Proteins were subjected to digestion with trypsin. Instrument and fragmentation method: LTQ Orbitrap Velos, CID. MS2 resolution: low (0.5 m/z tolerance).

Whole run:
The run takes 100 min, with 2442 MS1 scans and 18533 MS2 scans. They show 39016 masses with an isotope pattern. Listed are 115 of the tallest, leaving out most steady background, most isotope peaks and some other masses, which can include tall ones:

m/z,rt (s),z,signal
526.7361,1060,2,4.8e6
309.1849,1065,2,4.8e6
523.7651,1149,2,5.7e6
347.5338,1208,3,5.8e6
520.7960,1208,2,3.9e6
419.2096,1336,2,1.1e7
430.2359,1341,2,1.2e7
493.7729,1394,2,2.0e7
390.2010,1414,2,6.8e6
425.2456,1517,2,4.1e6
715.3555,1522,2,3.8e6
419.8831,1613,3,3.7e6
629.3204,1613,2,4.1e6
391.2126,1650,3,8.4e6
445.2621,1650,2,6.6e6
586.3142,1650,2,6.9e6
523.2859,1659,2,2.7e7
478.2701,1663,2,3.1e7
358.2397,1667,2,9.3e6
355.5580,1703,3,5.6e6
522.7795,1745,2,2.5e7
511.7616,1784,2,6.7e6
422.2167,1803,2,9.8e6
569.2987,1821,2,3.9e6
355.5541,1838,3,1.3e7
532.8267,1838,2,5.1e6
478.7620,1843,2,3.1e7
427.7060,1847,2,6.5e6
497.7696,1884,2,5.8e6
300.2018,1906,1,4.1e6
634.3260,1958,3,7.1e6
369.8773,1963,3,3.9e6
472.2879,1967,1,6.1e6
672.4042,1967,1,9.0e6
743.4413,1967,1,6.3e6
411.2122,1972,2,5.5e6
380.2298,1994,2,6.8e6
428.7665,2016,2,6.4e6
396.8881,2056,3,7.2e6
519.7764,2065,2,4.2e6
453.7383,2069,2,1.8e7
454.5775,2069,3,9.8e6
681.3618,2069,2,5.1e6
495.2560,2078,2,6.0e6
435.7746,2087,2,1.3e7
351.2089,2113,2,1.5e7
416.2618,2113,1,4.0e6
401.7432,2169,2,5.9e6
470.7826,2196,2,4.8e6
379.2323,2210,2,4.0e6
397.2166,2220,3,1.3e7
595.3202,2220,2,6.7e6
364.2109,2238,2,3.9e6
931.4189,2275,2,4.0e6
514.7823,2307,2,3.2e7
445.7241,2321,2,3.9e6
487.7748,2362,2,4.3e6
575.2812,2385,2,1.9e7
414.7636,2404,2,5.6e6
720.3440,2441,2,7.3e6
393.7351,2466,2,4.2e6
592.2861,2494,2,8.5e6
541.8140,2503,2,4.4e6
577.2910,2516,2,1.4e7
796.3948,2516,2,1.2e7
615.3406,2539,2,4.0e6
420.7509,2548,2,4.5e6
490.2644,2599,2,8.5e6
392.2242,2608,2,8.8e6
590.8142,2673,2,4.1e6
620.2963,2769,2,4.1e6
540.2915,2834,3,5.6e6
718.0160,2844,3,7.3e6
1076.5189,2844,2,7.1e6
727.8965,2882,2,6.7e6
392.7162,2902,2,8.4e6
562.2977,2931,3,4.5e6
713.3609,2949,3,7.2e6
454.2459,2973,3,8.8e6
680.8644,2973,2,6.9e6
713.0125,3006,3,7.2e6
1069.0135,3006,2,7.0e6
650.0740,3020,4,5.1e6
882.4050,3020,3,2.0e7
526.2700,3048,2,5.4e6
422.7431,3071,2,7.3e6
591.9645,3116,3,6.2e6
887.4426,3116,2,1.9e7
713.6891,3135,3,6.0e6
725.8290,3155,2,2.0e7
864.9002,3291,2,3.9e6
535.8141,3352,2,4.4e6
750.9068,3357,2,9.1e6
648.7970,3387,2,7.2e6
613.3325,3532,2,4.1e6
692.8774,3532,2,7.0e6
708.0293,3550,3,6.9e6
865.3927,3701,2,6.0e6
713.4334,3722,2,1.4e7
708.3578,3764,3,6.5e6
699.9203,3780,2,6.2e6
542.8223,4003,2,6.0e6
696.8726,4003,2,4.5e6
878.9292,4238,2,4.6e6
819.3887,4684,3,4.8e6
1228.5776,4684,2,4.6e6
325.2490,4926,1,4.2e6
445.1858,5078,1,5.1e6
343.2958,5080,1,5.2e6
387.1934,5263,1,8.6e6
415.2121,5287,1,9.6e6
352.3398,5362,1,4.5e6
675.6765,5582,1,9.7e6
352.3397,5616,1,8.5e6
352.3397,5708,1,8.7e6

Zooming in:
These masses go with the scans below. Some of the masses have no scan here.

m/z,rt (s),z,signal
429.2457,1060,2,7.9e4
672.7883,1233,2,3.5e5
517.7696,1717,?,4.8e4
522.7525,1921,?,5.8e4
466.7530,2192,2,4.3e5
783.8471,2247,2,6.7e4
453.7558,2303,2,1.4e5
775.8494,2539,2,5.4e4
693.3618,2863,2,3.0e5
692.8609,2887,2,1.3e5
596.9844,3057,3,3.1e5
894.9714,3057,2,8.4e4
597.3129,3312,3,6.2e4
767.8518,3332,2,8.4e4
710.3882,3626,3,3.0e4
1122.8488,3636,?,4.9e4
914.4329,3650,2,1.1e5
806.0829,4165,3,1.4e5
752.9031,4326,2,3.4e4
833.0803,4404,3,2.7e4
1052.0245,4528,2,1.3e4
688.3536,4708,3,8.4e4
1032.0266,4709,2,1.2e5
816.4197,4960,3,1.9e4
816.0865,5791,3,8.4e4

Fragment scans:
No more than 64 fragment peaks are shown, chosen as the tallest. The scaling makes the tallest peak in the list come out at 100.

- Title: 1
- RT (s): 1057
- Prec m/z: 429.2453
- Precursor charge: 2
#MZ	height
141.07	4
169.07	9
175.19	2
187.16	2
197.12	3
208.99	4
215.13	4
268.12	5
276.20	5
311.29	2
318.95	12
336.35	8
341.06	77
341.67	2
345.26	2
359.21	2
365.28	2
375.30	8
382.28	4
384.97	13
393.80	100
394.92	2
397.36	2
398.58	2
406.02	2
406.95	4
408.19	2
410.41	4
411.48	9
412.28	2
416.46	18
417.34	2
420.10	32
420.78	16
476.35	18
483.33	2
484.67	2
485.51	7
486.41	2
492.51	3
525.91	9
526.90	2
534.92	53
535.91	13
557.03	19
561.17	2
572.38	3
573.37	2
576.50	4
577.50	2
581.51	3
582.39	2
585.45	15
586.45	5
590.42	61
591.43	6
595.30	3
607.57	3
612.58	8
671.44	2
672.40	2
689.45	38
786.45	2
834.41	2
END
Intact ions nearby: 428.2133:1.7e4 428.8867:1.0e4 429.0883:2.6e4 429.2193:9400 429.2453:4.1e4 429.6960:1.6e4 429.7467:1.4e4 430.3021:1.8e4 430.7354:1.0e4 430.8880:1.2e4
Ranking: {"APVNTVTR": "near certain, 99%"}
Explained peaks: 393.80 = y7++, 590.42 = y5+, 689.45 = y6+, 420.10 = p-H2O++, 476.35 = y4+, 384.97 = y7-H2O++, 169.07 = b2+, 375.30 = y3+, 336.35 = y6-H2O++, 591.43 = y5+ 13C, 276.20 = y2+, 268.12 = b3+, 382.28 = b4+, 141.07 = a2+, 572.38 = y5-H2O+, 582.39 = b6+, 786.45 = y7+, 345.26 = y6++, 483.33 = b5+, 175.19 = y1+, 672.40 = y6-NH3+, 671.44 = y6-H2O+, 365.28 = b4-NH3+

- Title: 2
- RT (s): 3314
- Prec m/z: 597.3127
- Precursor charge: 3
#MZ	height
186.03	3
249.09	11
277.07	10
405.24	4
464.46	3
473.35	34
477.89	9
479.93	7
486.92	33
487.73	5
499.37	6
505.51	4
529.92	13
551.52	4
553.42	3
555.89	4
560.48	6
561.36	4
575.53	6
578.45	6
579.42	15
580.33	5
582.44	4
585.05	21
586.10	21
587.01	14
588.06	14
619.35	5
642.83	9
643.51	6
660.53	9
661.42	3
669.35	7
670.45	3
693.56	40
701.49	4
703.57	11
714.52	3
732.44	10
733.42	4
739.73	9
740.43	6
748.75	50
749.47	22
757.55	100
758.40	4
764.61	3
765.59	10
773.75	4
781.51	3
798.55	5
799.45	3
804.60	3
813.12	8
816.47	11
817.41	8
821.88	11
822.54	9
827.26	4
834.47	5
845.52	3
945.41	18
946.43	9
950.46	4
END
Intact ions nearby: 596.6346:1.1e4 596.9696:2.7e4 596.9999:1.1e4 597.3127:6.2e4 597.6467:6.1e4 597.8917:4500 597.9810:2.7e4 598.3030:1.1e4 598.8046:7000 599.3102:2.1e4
Ranking: {"FEQTLILPDDVN(+0.98)KEK": "very likely, 95%"}
Explained peaks: 757.55 = y13++, 693.56 = y12++, 473.35 = y8++, 945.41 = y8+, 529.92 = y9++, 249.09 = a2+, 821.88 = y14++, 732.44 = b6+, 277.07 = b2+, 946.43 = y8+ 13C, 642.83 = y11++, 619.35 = b5+, 405.24 = b3+, 845.52 = b7+

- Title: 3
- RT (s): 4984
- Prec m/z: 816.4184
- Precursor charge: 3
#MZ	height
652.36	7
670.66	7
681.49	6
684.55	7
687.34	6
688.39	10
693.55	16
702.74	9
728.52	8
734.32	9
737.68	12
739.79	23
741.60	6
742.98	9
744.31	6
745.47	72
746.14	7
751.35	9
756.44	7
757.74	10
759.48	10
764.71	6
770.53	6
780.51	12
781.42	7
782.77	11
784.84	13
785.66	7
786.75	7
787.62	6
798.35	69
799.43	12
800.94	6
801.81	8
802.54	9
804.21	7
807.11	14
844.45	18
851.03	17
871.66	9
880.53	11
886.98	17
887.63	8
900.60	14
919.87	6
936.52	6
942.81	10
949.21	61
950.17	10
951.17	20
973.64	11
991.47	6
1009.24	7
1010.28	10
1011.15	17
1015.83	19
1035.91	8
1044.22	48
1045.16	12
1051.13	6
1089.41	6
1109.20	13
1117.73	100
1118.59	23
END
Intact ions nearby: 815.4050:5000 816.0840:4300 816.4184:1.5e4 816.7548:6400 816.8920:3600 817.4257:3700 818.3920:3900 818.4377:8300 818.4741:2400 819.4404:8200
Ranking: {"VLFGEEEEQRQQEGVIVELSK picked at isotope +1": "toss-up, 40%", "VLFGEEEEQ(+0.98)RQQEGVIVELSK": "long shot, 20%", "VLFGEEEEQRQ(+0.98)QEGVIVELSK": "long shot, 15%", "VLFGEEEEQRQQ(+0.98)EGVIVELSK": "long shot, 15%"}
Explained peaks for the leading candidate: 1117.73 = y19++, 745.47 = y19+++, 1044.22 = y18++, 951.17 = y16++, 1015.83 = y17++, 844.45 = y8+, 693.55 = y12++, 737.68 = b12++, 973.64 = y9+, 757.74 = y13++, 688.39 = y6+, 801.81 = b13++, 936.52 = b16++

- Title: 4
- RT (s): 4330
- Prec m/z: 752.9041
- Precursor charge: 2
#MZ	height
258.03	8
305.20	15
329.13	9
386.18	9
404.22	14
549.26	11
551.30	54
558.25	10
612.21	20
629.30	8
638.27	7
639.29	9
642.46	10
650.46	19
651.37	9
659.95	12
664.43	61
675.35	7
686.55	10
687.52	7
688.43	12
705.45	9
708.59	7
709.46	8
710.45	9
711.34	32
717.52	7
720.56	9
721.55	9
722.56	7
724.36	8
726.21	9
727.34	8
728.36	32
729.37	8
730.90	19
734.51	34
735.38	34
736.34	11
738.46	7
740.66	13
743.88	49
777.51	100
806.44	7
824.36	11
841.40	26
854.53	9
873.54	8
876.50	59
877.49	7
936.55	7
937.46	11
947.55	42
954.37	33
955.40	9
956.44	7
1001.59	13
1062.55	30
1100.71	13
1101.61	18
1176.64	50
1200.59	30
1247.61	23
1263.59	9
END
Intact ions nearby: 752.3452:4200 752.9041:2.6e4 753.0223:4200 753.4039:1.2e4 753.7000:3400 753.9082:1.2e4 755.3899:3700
Ranking: {"DAAANDAVILFVGTK": "near certain, 99%"}
Explained peaks: 777.51 = y7+, 664.43 = y6+, 876.50 = y8+, 551.30 = y5+, 1176.64 = y11+, 743.88 = p-H2O++, 947.55 = y9+, 954.37 = b10+, 728.36 = b8+, 1062.55 = y10+, 1200.59 = b12+, 841.40 = b9+, 1247.61 = y12+, 612.21 = b7-NH3+, 1101.61 = b11+, 305.20 = y3+, 404.22 = y4+, 659.95 = y13++, 937.46 = b10-NH3+, 824.36 = b9-NH3+, 558.25 = b6+, 686.55 = y14-H2O++, 386.18 = y4-H2O+, 329.13 = b4+, 955.40 = b10+ 13C, 629.30 = b7+, 729.37 = b8+ 13C, 258.03 = b3+, 877.49 = y8+ 13C, 936.55 = b10-H2O+

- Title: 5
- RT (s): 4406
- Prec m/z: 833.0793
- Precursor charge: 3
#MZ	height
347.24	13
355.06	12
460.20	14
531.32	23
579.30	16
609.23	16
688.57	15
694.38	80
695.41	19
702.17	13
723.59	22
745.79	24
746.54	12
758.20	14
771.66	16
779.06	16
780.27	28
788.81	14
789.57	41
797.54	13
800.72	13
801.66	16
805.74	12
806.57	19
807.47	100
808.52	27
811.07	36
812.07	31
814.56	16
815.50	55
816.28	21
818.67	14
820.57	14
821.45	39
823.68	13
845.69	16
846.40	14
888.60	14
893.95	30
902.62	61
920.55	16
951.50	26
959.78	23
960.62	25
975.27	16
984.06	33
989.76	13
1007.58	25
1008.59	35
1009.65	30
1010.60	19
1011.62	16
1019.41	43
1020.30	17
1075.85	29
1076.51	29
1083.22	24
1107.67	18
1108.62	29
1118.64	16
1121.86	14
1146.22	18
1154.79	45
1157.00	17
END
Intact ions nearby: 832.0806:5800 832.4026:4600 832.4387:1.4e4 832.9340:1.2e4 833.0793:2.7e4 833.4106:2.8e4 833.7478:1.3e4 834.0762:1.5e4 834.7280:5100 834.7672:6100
Ranking: {"NAM(+15.99)FVPHYTLN(+0.98)ANSIIYALN(+0.98)GR": "likely, 70%", "NAM(+15.99)FVPHYTLNAN(+0.98)SIIYALN(+0.98)GR": "long shot, 10%"}
Localization is not certain.
Explained peaks for the leading candidate: 807.47 = y7+, 694.38 = y6+, 902.62 = b16++ or y8-H2O+, 1019.41 = b18++, 789.57 = b14++, 984.06 = b17++, 808.52 = y7+ 13C, 1007.58 = y9+, 1083.22 = y19++, 745.79 = b13++, 531.32 = y5+, 695.41 = y6+ 13C, 920.55 = y8+, 771.66 = y20+++, 579.30 = b5+, 460.20 = y4+, 347.24 = y3+

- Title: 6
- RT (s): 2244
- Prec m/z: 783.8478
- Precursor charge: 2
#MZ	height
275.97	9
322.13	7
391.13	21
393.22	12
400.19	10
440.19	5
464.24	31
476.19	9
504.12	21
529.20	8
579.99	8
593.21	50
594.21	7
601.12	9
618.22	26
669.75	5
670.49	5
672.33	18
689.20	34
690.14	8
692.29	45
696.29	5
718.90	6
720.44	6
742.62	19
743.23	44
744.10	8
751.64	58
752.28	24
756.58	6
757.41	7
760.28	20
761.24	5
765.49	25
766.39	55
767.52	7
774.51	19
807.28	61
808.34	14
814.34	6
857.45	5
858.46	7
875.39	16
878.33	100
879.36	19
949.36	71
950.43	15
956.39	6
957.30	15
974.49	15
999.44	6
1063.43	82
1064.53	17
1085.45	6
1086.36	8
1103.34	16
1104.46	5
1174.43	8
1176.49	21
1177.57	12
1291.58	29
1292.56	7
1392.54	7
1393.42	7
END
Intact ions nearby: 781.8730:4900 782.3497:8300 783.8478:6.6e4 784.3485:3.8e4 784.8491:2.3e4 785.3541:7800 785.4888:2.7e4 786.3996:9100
Ranking: {"M(+15.99)QDLNAADVEAAM(+15.99)R": "near certain, 99%"}
Explained peaks: 878.33 = y8+, 1063.43 = y10+, 949.36 = y9+, 807.28 = y7+, 593.21 = y5+, 692.29 = y6+, 743.23 = b7-NH3+, 689.20 = b6+, 464.24 = y4+, 1291.58 = y12+, 618.22 = b5+, 391.13 = b3+, 504.12 = b4+, 1176.49 = y11+, 760.28 = b7+, 879.36 = y8+ 13C, 672.33 = b6-NH3+, 1064.53 = y10+ 13C, 1103.34 = b10+, 875.39 = b8+, 974.49 = b9+, 957.30 = b9-NH3+, 950.43 = y9+ 13C, 808.34 = y7+ 13C, 393.22 = y3+, 1177.57 = y11+ 13C, 275.97 = b2+, 476.19 = a4+, 601.12 = b5-NH3+, 744.10 = b7-NH3+ 13C, 1086.36 = b10-NH3+, 1174.43 = b11+, 690.14 = b6+ 13C, 594.21 = y5+ 13C, 1292.56 = y12+ 13C, 1392.54 = b13+, 322.13 = y2+, 1393.42 = b13+ 13C, 956.39 = b9-H2O+, 1085.45 = b10-H2O+, 440.19 = y8++, 1104.46 = b10+ 13C, 761.24 = b7+ 13C

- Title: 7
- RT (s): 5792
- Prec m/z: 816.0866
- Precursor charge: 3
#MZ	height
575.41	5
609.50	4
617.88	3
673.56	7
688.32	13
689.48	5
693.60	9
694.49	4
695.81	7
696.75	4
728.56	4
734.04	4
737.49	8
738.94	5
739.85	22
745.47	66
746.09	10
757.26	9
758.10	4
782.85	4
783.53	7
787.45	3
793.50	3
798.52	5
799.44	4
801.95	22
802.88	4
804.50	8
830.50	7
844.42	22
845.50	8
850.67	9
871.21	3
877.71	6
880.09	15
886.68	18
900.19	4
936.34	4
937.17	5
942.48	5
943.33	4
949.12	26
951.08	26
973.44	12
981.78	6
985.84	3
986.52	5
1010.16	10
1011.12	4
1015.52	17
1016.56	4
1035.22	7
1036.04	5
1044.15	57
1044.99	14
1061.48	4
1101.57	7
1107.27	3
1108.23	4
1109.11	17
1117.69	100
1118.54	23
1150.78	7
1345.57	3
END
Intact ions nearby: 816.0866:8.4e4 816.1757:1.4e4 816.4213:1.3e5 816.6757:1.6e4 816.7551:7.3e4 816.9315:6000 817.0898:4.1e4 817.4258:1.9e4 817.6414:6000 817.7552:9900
Ranking: {"VLFGEEEEQRQQEGVIVELSK": "near certain, 99%"}
Explained peaks: 1117.69 = y19++, 745.47 = y19+++, 1044.15 = y18++, 951.08 = y16++, 844.42 = y8+, 801.95 = b13++, 886.68 = y15++, 1015.52 = y17++, 880.09 = b15++, 688.32 = y6+, 973.44 = y9+, 693.60 = y12++, 757.26 = y13++, 737.49 = b12++, 845.50 = y8+ 13C, 804.50 = b7+, 1101.57 = y10+, 830.50 = b14++, 689.48 = y6+ 13C, 575.41 = y5+, 936.34 = b16++, 1061.48 = b9+, 787.45 = y7+, 1345.57 = b11+

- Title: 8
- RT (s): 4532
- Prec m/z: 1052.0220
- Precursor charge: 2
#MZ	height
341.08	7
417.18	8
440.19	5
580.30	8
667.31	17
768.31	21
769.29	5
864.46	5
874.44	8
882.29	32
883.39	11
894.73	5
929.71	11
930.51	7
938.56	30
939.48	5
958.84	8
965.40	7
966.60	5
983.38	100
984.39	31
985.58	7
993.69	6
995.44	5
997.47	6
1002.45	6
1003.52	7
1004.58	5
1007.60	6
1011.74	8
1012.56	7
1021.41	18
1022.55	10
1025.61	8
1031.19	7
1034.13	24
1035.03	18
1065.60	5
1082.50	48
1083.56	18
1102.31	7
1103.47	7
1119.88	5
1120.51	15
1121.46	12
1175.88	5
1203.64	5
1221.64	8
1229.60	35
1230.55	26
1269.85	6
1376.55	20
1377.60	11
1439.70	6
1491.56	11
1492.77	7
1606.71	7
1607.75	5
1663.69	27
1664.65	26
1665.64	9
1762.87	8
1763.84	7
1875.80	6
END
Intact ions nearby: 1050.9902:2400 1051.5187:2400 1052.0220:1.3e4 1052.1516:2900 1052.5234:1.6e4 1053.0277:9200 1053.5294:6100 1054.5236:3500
Ranking: {"VQLVGDDFFVTNTSYLER": "near certain, 99%"}
Explained peaks: 983.38 = y8+, 1082.50 = y9+, 1229.60 = y10+, 882.29 = y7+, 984.39 = y8+ 13C, 938.56 = y16++, 1663.69 = y14+, 1664.65 = y14+ 13C, 1230.55 = y10+ 13C, 768.31 = y6+, 1376.55 = y11+, 1021.41 = b9+, 1083.56 = y9+ 13C, 667.31 = y5+, 1120.51 = b10+, 1121.46 = b10+ 13C, 883.39 = y7+ 13C, 1491.56 = y12+, 1377.60 = y11+ 13C, 1022.55 = b9+ 13C, 580.30 = y4+, 1762.87 = y15+, 417.18 = y3+, 1221.64 = b11+, 874.44 = b8+, 1606.71 = y13+, 1003.52 = b9-H2O+, 965.40 = y8-H2O+, 1103.47 = b10-NH3+, 1763.84 = y15+ 13C, 341.08 = b3+, 1875.80 = y16+, 1002.45 = y17++, 1004.58 = b9-H2O+ 13C, 966.60 = y8-H2O+ 13C, 1203.64 = b11-H2O+, 1607.75 = y13+ 13C, 769.29 = y6+ 13C, 864.46 = y7-H2O+, 440.19 = b4+, 1065.60 = y9-NH3+

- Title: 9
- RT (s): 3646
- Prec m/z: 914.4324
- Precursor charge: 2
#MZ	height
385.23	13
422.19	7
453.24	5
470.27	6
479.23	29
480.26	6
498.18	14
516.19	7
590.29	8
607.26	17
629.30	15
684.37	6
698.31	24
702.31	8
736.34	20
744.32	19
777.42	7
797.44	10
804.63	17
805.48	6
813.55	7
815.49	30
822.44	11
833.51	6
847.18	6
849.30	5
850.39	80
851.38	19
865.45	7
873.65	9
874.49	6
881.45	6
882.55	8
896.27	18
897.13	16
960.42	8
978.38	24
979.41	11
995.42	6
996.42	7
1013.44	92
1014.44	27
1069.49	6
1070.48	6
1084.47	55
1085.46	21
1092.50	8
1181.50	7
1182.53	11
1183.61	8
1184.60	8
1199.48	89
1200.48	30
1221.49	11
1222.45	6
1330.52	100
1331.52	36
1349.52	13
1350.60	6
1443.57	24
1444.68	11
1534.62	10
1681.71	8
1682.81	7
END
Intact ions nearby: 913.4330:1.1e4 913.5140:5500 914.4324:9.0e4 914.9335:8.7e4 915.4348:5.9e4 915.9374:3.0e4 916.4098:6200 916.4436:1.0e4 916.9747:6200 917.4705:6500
Ranking: not identified

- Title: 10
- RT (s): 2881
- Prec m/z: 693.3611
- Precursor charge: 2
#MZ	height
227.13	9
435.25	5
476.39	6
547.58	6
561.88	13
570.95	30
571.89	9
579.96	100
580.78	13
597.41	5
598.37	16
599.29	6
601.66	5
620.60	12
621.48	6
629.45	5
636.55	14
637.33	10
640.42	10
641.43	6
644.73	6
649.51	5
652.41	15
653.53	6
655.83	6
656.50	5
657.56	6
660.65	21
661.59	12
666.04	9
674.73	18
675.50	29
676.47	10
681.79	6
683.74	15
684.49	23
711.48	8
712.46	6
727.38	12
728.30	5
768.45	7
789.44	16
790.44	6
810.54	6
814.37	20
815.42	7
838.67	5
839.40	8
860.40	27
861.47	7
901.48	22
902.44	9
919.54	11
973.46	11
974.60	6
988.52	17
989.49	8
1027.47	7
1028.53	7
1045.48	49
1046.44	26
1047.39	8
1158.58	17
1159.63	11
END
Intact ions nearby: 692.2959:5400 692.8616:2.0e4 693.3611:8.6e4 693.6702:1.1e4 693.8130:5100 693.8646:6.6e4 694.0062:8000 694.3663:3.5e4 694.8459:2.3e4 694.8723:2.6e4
Ranking: {"LLIGSSSEYIM(+15.99)R picked at isotope +1": "near certain, 99%"}
Explained peaks: 579.96 = y10++, 1045.48 = y9+, 570.95 = y10-H2O++, 1046.44 = y9+ 13C, 901.48 = y7+, 814.37 = y6+, 1158.58 = y10+, 988.52 = y8+, 598.37 = y4+, 683.74 = p-H2O++, 636.55 = y11++, 727.38 = y5+, 1159.63 = y10+ 13C, 640.42 = b7-H2O+, 902.44 = y7+ 13C, 227.13 = b2+, 989.49 = y8+ 13C, 815.42 = y6+ 13C, 1027.47 = y9-H2O+, 599.29 = y4+ 13C, 435.25 = y3+, 728.30 = y5+ 13C

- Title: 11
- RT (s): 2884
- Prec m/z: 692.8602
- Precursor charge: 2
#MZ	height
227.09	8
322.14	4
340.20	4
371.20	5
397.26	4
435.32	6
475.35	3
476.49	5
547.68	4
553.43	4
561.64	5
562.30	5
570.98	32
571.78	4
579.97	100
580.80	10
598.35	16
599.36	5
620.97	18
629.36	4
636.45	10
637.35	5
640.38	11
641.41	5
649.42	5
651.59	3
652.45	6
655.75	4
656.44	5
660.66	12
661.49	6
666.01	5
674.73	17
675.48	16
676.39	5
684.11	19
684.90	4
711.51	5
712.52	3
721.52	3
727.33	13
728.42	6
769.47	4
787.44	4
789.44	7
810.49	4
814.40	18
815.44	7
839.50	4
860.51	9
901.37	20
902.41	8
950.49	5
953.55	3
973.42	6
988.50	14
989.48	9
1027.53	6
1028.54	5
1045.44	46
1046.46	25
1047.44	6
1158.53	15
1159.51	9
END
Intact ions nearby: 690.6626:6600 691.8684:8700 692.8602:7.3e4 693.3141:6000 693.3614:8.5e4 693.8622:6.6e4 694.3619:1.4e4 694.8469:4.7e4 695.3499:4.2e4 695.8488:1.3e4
Ranking: {"LLIGSSSEYIM(+15.99)R": "near certain, 99%"}
Explained peaks: 579.97 = y10++, 1045.44 = y9+, 570.98 = y10-H2O++, 1046.46 = y9+ 13C, 901.37 = y7+, 684.11 = p-H2O++, 814.40 = y6+, 598.35 = y4+, 1158.53 = y10+, 988.50 = y8+, 727.33 = y5+, 640.38 = b7-H2O+, 636.45 = y11++, 1159.51 = y10+ 13C, 989.48 = y8+ 13C, 902.41 = y7+ 13C, 227.09 = b2+, 815.44 = y6+ 13C, 435.32 = y3+, 728.42 = y5+ 13C, 1027.53 = y9-H2O+, 599.36 = y4+ 13C, 950.49 = b9+, 641.41 = b7-H2O+ 13C, 787.44 = b8+, 340.20 = b3+, 769.47 = b8-H2O+, 397.26 = b4+

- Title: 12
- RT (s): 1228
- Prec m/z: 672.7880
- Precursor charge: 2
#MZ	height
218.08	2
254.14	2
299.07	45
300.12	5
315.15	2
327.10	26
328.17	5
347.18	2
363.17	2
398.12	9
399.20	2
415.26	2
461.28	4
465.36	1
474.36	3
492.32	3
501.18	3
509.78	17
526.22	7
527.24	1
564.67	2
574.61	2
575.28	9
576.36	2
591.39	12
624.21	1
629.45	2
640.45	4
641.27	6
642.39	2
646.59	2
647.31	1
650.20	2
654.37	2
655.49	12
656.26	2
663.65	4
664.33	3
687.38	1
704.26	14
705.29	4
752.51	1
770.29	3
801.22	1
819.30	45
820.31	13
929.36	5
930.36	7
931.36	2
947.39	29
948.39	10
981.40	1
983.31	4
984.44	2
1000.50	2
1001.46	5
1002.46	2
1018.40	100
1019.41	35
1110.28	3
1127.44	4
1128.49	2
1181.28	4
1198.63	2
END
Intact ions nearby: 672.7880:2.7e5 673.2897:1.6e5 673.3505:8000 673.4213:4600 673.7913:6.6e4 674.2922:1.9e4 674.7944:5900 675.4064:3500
Ranking: {"YYAQDENNEAK": "near certain, 99%"}
Explained peaks: 1018.40 = y9+, 819.30 = y7+, 299.07 = a2+, 1019.41 = y9+ 13C, 947.39 = y8+, 327.10 = b2+, 509.78 = y9++, 704.26 = y6+, 820.31 = y7+ 13C, 591.39 = y10++, 948.39 = y8+ 13C, 575.28 = y5+, 398.12 = b3+, 930.36 = y8-NH3+, 526.22 = b4+, 641.27 = b5+, 1001.46 = y9-NH3+, 929.36 = y8-H2O+, 1127.44 = b9+, 705.29 = y6+ 13C, 461.28 = y4+, 1110.28 = b9-NH3+, 770.29 = b6+, 474.36 = y8++, 1002.46 = y9-NH3+ 13C, 399.20 = b3+ 13C, 931.36 = y8-NH3+ 13C, 1128.49 = b9+ 13C, 347.18 = y3+, 642.39 = b5+ 13C, 576.36 = y5+ 13C, 218.08 = y2+, 527.24 = b4+ 13C

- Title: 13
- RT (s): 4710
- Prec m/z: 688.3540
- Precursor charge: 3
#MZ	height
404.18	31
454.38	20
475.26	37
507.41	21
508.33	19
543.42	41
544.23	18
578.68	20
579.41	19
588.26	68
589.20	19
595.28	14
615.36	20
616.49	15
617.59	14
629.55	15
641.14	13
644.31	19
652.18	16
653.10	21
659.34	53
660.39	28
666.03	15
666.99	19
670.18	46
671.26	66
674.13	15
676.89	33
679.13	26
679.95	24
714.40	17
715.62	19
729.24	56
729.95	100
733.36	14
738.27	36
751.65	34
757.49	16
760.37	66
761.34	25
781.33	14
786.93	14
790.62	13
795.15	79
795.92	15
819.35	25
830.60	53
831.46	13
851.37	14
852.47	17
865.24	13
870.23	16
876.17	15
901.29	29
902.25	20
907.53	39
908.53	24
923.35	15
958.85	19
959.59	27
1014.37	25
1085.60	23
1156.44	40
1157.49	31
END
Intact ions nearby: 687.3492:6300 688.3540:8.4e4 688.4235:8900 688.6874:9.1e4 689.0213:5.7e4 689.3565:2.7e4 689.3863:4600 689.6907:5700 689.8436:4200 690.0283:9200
Ranking: {"MLADLAVNDAAAFTALADAAK": "near certain, 99%"}
Explained peaks: 795.15 = b16++, 588.26 = y6+, 760.37 = y8+, 830.60 = b17++, 659.34 = y7+, 543.42 = b11++, 1156.44 = b12+, 907.53 = y9+, 475.26 = y5+, 738.27 = b15++, 404.18 = y4+, 1157.49 = b12+ 13C, 660.39 = y7+ 13C, 761.34 = y8+ 13C, 1014.37 = b10+, 908.53 = y9+ 13C, 454.38 = y9++, 578.68 = b12++, 615.36 = b6+, 589.20 = y6+ 13C, 958.85 = b20++, 714.40 = b7+, 923.35 = b19++

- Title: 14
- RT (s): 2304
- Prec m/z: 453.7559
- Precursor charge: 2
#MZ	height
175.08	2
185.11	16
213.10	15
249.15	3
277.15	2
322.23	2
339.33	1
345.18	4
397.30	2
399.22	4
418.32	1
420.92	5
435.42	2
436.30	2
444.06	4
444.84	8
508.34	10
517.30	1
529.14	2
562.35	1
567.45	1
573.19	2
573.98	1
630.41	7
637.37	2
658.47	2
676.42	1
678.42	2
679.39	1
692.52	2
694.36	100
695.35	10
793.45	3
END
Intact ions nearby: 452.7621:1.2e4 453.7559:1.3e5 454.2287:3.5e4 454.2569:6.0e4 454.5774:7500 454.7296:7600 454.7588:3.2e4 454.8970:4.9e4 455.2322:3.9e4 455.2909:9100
Ranking: {"LVGEYGLR": "very likely, 95%"}
Explained peaks: 694.36 = y6+, 185.11 = a2+, 213.10 = b2+, 695.35 = y6+ 13C, 508.34 = y4+, 444.84 = p-H2O++, 399.22 = b4+, 345.18 = y3+, 793.45 = y7+, 397.30 = y7++, 175.08 = y1+

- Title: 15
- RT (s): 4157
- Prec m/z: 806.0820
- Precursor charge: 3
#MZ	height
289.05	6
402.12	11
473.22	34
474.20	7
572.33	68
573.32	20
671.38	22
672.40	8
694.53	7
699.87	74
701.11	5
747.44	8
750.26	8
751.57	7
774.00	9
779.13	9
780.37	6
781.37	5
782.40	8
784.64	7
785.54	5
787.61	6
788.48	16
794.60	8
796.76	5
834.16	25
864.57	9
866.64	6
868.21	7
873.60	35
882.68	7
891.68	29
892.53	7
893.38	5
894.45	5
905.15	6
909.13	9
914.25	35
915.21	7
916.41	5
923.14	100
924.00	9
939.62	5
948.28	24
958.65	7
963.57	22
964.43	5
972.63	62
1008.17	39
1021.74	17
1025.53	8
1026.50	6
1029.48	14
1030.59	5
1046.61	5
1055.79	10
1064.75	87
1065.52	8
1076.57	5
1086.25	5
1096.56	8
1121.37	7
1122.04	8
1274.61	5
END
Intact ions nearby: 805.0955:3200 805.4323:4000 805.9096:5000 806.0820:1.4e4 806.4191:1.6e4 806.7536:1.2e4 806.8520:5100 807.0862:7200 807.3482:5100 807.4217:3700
Ranking: {"ASSEFIDPAKLDLDDQVVAINR": "near certain, 99%"}
Explained peaks: 923.14 = b17++, 1064.75 = b20++, 572.33 = y5+, 972.63 = b18++, 1008.17 = b19++, 873.60 = b16++, 473.22 = y4+, 891.68 = y16++, 834.16 = y15++, 948.28 = y17++, 963.57 = b18-H2O++, 671.38 = y6+, 573.32 = y5+ 13C, 1021.74 = y18++, 1029.48 = y9+, 402.12 = y3+, 864.57 = b16-H2O++, 672.40 = y6+ 13C, 1122.04 = b21++, 750.26 = b7+, 694.53 = b13++, 474.20 = y4+ 13C, 289.05 = y2+, 1274.61 = b12+, 1030.59 = y9+ 13C, 1086.25 = y19++, 1046.61 = b10+

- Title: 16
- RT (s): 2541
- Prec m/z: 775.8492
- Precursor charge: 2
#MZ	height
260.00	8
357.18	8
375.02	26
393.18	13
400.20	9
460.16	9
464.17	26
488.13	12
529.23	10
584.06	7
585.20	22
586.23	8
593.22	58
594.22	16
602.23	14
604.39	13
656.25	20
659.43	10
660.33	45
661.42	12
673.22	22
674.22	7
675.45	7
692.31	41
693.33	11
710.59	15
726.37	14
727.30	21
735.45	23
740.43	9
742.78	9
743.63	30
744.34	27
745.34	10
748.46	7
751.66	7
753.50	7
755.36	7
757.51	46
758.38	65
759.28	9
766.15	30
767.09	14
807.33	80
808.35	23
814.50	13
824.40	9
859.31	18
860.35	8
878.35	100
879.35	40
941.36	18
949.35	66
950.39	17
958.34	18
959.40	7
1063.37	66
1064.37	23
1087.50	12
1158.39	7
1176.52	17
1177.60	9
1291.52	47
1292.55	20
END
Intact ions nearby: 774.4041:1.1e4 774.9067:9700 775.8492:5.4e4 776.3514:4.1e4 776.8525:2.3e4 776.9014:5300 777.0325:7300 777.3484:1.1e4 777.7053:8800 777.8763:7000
Against scan 6, this peptide measures about 16.00 Da lighter. The peaks in common include scan 6's y5+, y6+, y7+, y8+, y9+, y10+, y11+ and y12+. Shifted by that mass: scan 6's b2+ to 260.00, b3+ to 375.02, b4+ to 488.13, b5+ to 602.23, b6+ to 673.22.
Ranking: {"MQDLNAADVEAAM(+15.99)R": "near certain, 99%"}
Explained peaks: 878.35 = y8+, 807.33 = y7+, 1063.37 = y10+, 949.35 = y9+, 593.22 = y5+, 1291.52 = y12+, 692.31 = y6+, 879.35 = y8+ 13C, 744.34 = b7+, 375.02 = b3+, 464.17 = y4+, 1064.37 = y10+ 13C, 808.35 = y7+ 13C, 585.20 = b5-NH3+, 673.22 = b6+, 727.30 = b7-NH3+, 656.25 = b6-NH3+, 1292.55 = y12+ 13C, 958.34 = b9+, 941.36 = b9-NH3+, 859.31 = b8+, 1176.52 = y11+, 950.39 = y9+ 13C, 594.22 = y5+ 13C, 602.23 = b5+, 393.18 = y3+, 1087.50 = b10+, 488.13 = b4+, 693.33 = y6+ 13C, 745.34 = b7+ 13C, 460.16 = a4+, 1177.60 = y11+ 13C, 260.00 = b2+, 586.23 = b5-NH3+ 13C, 357.18 = b3-H2O+, 959.40 = b9+ 13C, 1158.39 = b11+, 584.06 = b5-H2O+

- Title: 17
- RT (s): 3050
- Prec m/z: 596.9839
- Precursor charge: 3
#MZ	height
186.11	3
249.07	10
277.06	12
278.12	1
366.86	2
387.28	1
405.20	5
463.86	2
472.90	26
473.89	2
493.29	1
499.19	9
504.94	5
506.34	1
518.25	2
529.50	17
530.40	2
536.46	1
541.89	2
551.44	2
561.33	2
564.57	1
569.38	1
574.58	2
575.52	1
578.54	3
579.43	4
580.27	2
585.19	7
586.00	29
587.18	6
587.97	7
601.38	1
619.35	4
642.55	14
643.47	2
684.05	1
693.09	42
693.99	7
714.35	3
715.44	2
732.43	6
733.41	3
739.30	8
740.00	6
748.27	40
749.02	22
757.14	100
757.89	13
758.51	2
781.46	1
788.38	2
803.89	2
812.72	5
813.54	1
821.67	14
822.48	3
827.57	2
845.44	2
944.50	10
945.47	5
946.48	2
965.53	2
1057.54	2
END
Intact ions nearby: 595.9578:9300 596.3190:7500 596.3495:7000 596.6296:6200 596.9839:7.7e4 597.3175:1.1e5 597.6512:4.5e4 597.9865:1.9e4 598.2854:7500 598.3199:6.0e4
Against scan 2, this peptide measures about 0.99 Da lighter. Shared peaks include that scan's b2+, b3+, b5+, y8++, y11++, y12++, y13++ and y14++.
Ranking: {"FEQTLILPDDVNKEK": "near certain, 99%"}
Explained peaks: 757.14 = y13++, 693.09 = y12++, 748.27 = b13-H2O++ or y13-H2O++, 586.00 = y10++, 472.90 = y8++, 529.50 = b9++ or y9++, 821.67 = y14++, 642.55 = y11++, 277.06 = b2+, 944.50 = y8+, 249.07 = a2+, 499.19 = y13-H2O+++, 945.47 = y8+ 13C, 405.20 = b3+, 619.35 = b5+, 827.57 = b7-H2O+

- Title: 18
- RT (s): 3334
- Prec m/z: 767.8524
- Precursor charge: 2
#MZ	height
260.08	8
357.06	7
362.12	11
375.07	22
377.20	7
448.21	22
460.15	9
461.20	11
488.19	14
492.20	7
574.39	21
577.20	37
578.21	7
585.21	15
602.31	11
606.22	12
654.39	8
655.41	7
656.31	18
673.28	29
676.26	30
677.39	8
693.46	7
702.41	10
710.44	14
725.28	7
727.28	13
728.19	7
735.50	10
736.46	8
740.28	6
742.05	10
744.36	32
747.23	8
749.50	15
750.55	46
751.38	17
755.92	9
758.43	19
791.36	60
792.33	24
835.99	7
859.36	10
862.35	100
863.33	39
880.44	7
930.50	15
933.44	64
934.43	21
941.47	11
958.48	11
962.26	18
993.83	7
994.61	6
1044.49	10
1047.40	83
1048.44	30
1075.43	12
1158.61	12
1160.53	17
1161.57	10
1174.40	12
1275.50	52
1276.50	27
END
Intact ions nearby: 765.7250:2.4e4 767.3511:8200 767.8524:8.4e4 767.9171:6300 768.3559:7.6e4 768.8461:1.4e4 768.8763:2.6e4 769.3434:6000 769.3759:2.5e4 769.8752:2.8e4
Relative to scan 16, this peptide measures about 15.99 Da lighter. Shared peaks include that scan's b2+, b3+, b4+, b5+, b6+, b7+, b8+ and b9+. Moved by the same mass: scan 16's y3+ to 377.20, y4+ to 448.21, y5+ to 577.20, y6+ to 676.26, y7+ to 791.36.
Ranking: {"MQDLNAADVEAAMR": "near certain, 99%"}
Explained peaks: 862.35 = y8+, 1047.40 = y10+, 933.44 = y9+, 791.36 = y7+, 1275.50 = y12+, 863.33 = y8+ 13C, 577.20 = y5+, 744.36 = b7+, 1048.44 = y10+ 13C, 676.26 = y6+, 673.28 = b6+, 1276.50 = y12+ 13C, 792.33 = y7+ 13C, 448.21 = y4+, 375.07 = b3+, 934.43 = y9+ 13C, 656.31 = b6-NH3+, 1160.53 = y11+, 585.21 = b5-NH3+, 488.19 = b4+, 727.28 = b7-NH3+, 602.31 = b5+, 958.48 = b9+, 702.41 = y13++, 1161.57 = y11+ 13C, 859.36 = b8+, 460.15 = a4+, 677.39 = y6+ 13C, 260.08 = b2+, 578.21 = y5+ 13C, 728.19 = b7-NH3+ 13C, 377.20 = y3+, 693.46 = y13-H2O++, 357.06 = b3-H2O+

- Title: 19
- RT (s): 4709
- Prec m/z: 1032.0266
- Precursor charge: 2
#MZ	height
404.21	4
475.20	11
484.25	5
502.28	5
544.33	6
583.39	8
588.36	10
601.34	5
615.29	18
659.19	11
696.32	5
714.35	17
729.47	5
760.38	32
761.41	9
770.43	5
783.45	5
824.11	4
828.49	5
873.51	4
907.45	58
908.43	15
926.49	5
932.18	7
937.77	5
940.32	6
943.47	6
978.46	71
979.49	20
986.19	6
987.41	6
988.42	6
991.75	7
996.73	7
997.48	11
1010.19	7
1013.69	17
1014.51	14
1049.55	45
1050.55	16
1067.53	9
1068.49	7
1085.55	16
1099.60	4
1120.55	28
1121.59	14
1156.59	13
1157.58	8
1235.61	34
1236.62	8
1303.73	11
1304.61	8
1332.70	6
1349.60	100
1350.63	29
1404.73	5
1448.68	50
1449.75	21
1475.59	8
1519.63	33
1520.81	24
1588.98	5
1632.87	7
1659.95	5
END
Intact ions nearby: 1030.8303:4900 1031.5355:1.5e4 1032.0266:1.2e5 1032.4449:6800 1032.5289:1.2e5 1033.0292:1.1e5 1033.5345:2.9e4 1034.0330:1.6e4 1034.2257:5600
The same neutral mass as scan 13, in a different charge state and at about the same time. Shared peaks include that scan's b7+, b12+, y4+, y5+, y6+, y7+, y8+ and y9+.
Ranking: {"MLADLAVNDAAAFTALADAAK": "near certain, 99%"}
Explained peaks: 1349.60 = y14+, 978.46 = y10+, 907.45 = y9+, 1448.68 = y15+, 1049.55 = y11+, 1235.61 = y13+, 1519.63 = y16+, 760.38 = y8+, 1350.63 = y14+ 13C, 1120.55 = y12+, 1520.81 = y16+ 13C, 1449.75 = y15+ 13C, 979.49 = y10+ 13C, 615.29 = b6+, 714.35 = b7+, 1050.55 = y11+ 13C, 1085.55 = b11+, 908.43 = y9+ 13C, 1121.59 = y12+ 13C, 1156.59 = b12+, 659.19 = y7+, 997.48 = b10-NH3+, 1303.73 = b13+, 475.20 = y5+, 588.36 = y6+, 1067.53 = b11-H2O+, 761.41 = y8+ 13C, 1157.58 = b12+ 13C, 1304.61 = b13+ 13C, 1475.59 = b15+, 1236.62 = y13+ 13C, 1632.87 = y17+, 544.33 = b5+, 943.47 = b9+, 1332.70 = y14-NH3+, 696.32 = b7-H2O+, 926.49 = b9-NH3+, 828.49 = b8+, 1659.95 = b17+, 1404.73 = b14+, 404.21 = y4+

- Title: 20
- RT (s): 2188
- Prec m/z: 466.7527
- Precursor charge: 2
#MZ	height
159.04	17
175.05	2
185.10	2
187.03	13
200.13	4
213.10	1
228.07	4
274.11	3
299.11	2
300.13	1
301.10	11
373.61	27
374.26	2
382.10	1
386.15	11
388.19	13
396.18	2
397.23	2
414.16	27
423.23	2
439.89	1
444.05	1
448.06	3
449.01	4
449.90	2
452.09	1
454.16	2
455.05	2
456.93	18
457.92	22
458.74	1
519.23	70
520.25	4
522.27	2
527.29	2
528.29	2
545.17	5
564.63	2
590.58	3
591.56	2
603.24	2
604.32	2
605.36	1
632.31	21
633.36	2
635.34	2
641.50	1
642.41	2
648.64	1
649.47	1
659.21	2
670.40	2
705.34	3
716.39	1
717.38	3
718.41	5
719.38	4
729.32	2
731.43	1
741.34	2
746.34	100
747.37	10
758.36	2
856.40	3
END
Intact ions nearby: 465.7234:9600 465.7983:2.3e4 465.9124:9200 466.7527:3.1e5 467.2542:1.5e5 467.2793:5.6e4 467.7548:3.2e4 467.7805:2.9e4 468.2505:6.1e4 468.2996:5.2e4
Ranking: {"SVNIMNVR": "very likely, 95%"}
Explained peaks: 746.34 = y6+, 519.23 = y4+, 373.61 = y6++, 414.16 = b4+, 457.92 = p-H2O++, 632.31 = y5+, 159.04 = a2+, 388.19 = y3+, 187.03 = b2+, 386.15 = a4+, 301.10 = b3+, 747.37 = y6+ 13C, 545.17 = b5+, 520.25 = y4+ 13C, 274.11 = y2+, 423.23 = y7++, 527.29 = b5-H2O+, 729.32 = y6-NH3+, 741.34 = b7-NH3+, 758.36 = b7+, 633.36 = y5+ 13C

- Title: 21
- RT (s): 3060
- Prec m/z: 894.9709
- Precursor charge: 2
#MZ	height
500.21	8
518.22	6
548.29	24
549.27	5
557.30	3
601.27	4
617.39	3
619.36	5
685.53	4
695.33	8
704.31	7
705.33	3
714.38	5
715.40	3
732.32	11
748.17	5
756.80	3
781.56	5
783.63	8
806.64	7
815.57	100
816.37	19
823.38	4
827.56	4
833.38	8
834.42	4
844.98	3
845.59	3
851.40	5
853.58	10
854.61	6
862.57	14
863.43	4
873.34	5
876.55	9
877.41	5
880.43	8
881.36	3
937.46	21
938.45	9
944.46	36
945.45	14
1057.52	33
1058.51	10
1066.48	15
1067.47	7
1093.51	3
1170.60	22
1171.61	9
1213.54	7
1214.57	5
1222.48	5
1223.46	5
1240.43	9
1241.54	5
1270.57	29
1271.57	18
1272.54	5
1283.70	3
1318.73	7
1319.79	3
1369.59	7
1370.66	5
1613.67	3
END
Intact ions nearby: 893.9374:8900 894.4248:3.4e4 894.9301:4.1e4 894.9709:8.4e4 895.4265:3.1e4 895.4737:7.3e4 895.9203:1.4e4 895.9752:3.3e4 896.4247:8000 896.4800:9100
Ranking: {"FEQTLILPDDVNKEK": "near certain, 99%"}
Explained peaks: 944.46 = y8+, 1057.52 = y9+, 1170.60 = y10+, 945.45 = y8+ 13C, 732.32 = y6+ or b6+, 1058.51 = y9+ 13C, 1171.61 = y10+ 13C, 500.21 = y4-H2O+, 704.31 = a6+, 518.22 = y4+, 619.36 = b5+, 827.56 = b7-H2O+, 601.27 = b5-H2O+, 617.39 = y5+, 1283.70 = y11+, 845.59 = b7+

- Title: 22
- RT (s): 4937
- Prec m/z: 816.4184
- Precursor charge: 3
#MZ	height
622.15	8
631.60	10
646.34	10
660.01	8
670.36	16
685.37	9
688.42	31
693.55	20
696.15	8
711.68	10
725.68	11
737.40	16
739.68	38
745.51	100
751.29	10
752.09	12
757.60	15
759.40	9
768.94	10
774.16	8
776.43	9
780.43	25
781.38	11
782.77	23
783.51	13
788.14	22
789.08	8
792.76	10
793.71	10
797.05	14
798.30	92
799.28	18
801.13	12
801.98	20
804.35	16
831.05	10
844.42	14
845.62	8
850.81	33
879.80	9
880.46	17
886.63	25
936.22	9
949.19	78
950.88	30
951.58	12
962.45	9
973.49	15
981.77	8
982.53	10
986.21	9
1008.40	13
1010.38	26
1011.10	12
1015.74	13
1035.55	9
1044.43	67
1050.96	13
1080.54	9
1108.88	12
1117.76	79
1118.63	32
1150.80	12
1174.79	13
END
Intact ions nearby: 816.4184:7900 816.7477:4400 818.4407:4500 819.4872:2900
Ranking: {"VLFGEEEEQRQQEGVIVELSK picked at isotope +1": "very likely, 85%"}
Explained peaks: 745.51 = y19+++, 1117.76 = y19++, 1044.43 = y18++ or b9-NH3+, 688.42 = y6+, 950.88 = y16++, 886.63 = y15++, 693.55 = y12++, 801.98 = b13++, 737.40 = b12++, 804.35 = b7+, 757.60 = y13++, 973.49 = y9+, 844.42 = y8+, 1015.74 = y17++, 1150.80 = b20++, 986.21 = b17++, 845.62 = y8+ 13C

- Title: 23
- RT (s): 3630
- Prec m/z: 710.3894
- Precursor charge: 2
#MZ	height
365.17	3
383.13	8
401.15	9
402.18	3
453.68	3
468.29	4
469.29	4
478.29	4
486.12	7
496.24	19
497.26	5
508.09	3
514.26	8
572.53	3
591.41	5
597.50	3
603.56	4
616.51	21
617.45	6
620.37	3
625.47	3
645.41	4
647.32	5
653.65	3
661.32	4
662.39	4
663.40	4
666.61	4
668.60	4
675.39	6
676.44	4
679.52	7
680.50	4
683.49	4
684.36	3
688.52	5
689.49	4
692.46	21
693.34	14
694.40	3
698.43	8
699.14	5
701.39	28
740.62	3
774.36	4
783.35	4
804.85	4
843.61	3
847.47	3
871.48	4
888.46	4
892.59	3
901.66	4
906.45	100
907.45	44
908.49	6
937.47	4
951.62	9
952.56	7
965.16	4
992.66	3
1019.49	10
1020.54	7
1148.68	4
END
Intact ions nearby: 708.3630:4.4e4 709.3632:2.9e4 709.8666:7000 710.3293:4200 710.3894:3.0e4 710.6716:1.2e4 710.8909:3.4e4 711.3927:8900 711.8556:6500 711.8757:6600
Ranking: {"IGTELPFATETLK": "very likely, 95%"}
Explained peaks: 906.45 = y8+, 907.45 = y8+ 13C, 701.39 = p-H2O++, 616.51 = y11-H2O++, 496.24 = b5-H2O+, 1019.49 = y9+, 401.15 = b4+, 514.26 = b5+, 383.13 = b4-H2O+, 1020.54 = y9+ 13C, 591.41 = y5+, 888.46 = y8-H2O+, 1148.68 = y10+, 402.18 = b4+ 13C

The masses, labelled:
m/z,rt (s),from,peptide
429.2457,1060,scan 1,APVNTVTR
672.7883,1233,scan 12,YYAQDENNEAK
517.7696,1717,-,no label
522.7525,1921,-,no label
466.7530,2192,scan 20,SVNIMNVR
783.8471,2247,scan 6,M(+15.99)QDLNAADVEAAM(+15.99)R
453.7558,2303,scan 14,LVGEYGLR
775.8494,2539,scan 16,MQDLNAADVEAAM(+15.99)R
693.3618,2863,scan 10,LLIGSSSEYIM(+15.99)R picked at isotope +1
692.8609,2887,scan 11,LLIGSSSEYIM(+15.99)R
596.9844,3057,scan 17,FEQTLILPDDVNKEK
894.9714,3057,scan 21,FEQTLILPDDVNKEK
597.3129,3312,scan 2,FEQTLILPDDVN(+0.98)KEK
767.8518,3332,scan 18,MQDLNAADVEAAMR
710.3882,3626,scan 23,IGTELPFATETLK
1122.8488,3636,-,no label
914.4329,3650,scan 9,no label
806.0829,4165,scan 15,ASSEFIDPAKLDLDDQVVAINR
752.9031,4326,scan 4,DAAANDAVILFVGTK
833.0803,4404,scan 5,NAM(+15.99)FVPHYTLN(+0.98)ANSIIYALN(+0.98)GR (uncertain)
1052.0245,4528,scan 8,VQLVGDDFFVTNTSYLER
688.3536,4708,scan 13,MLADLAVNDAAAFTALADAAK
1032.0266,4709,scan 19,MLADLAVNDAAAFTALADAAK
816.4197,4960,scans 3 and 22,VLFGEEEEQRQQEGVIVELSK picked at isotope +1
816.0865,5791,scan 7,VLFGEEEEQRQQEGVIVELSK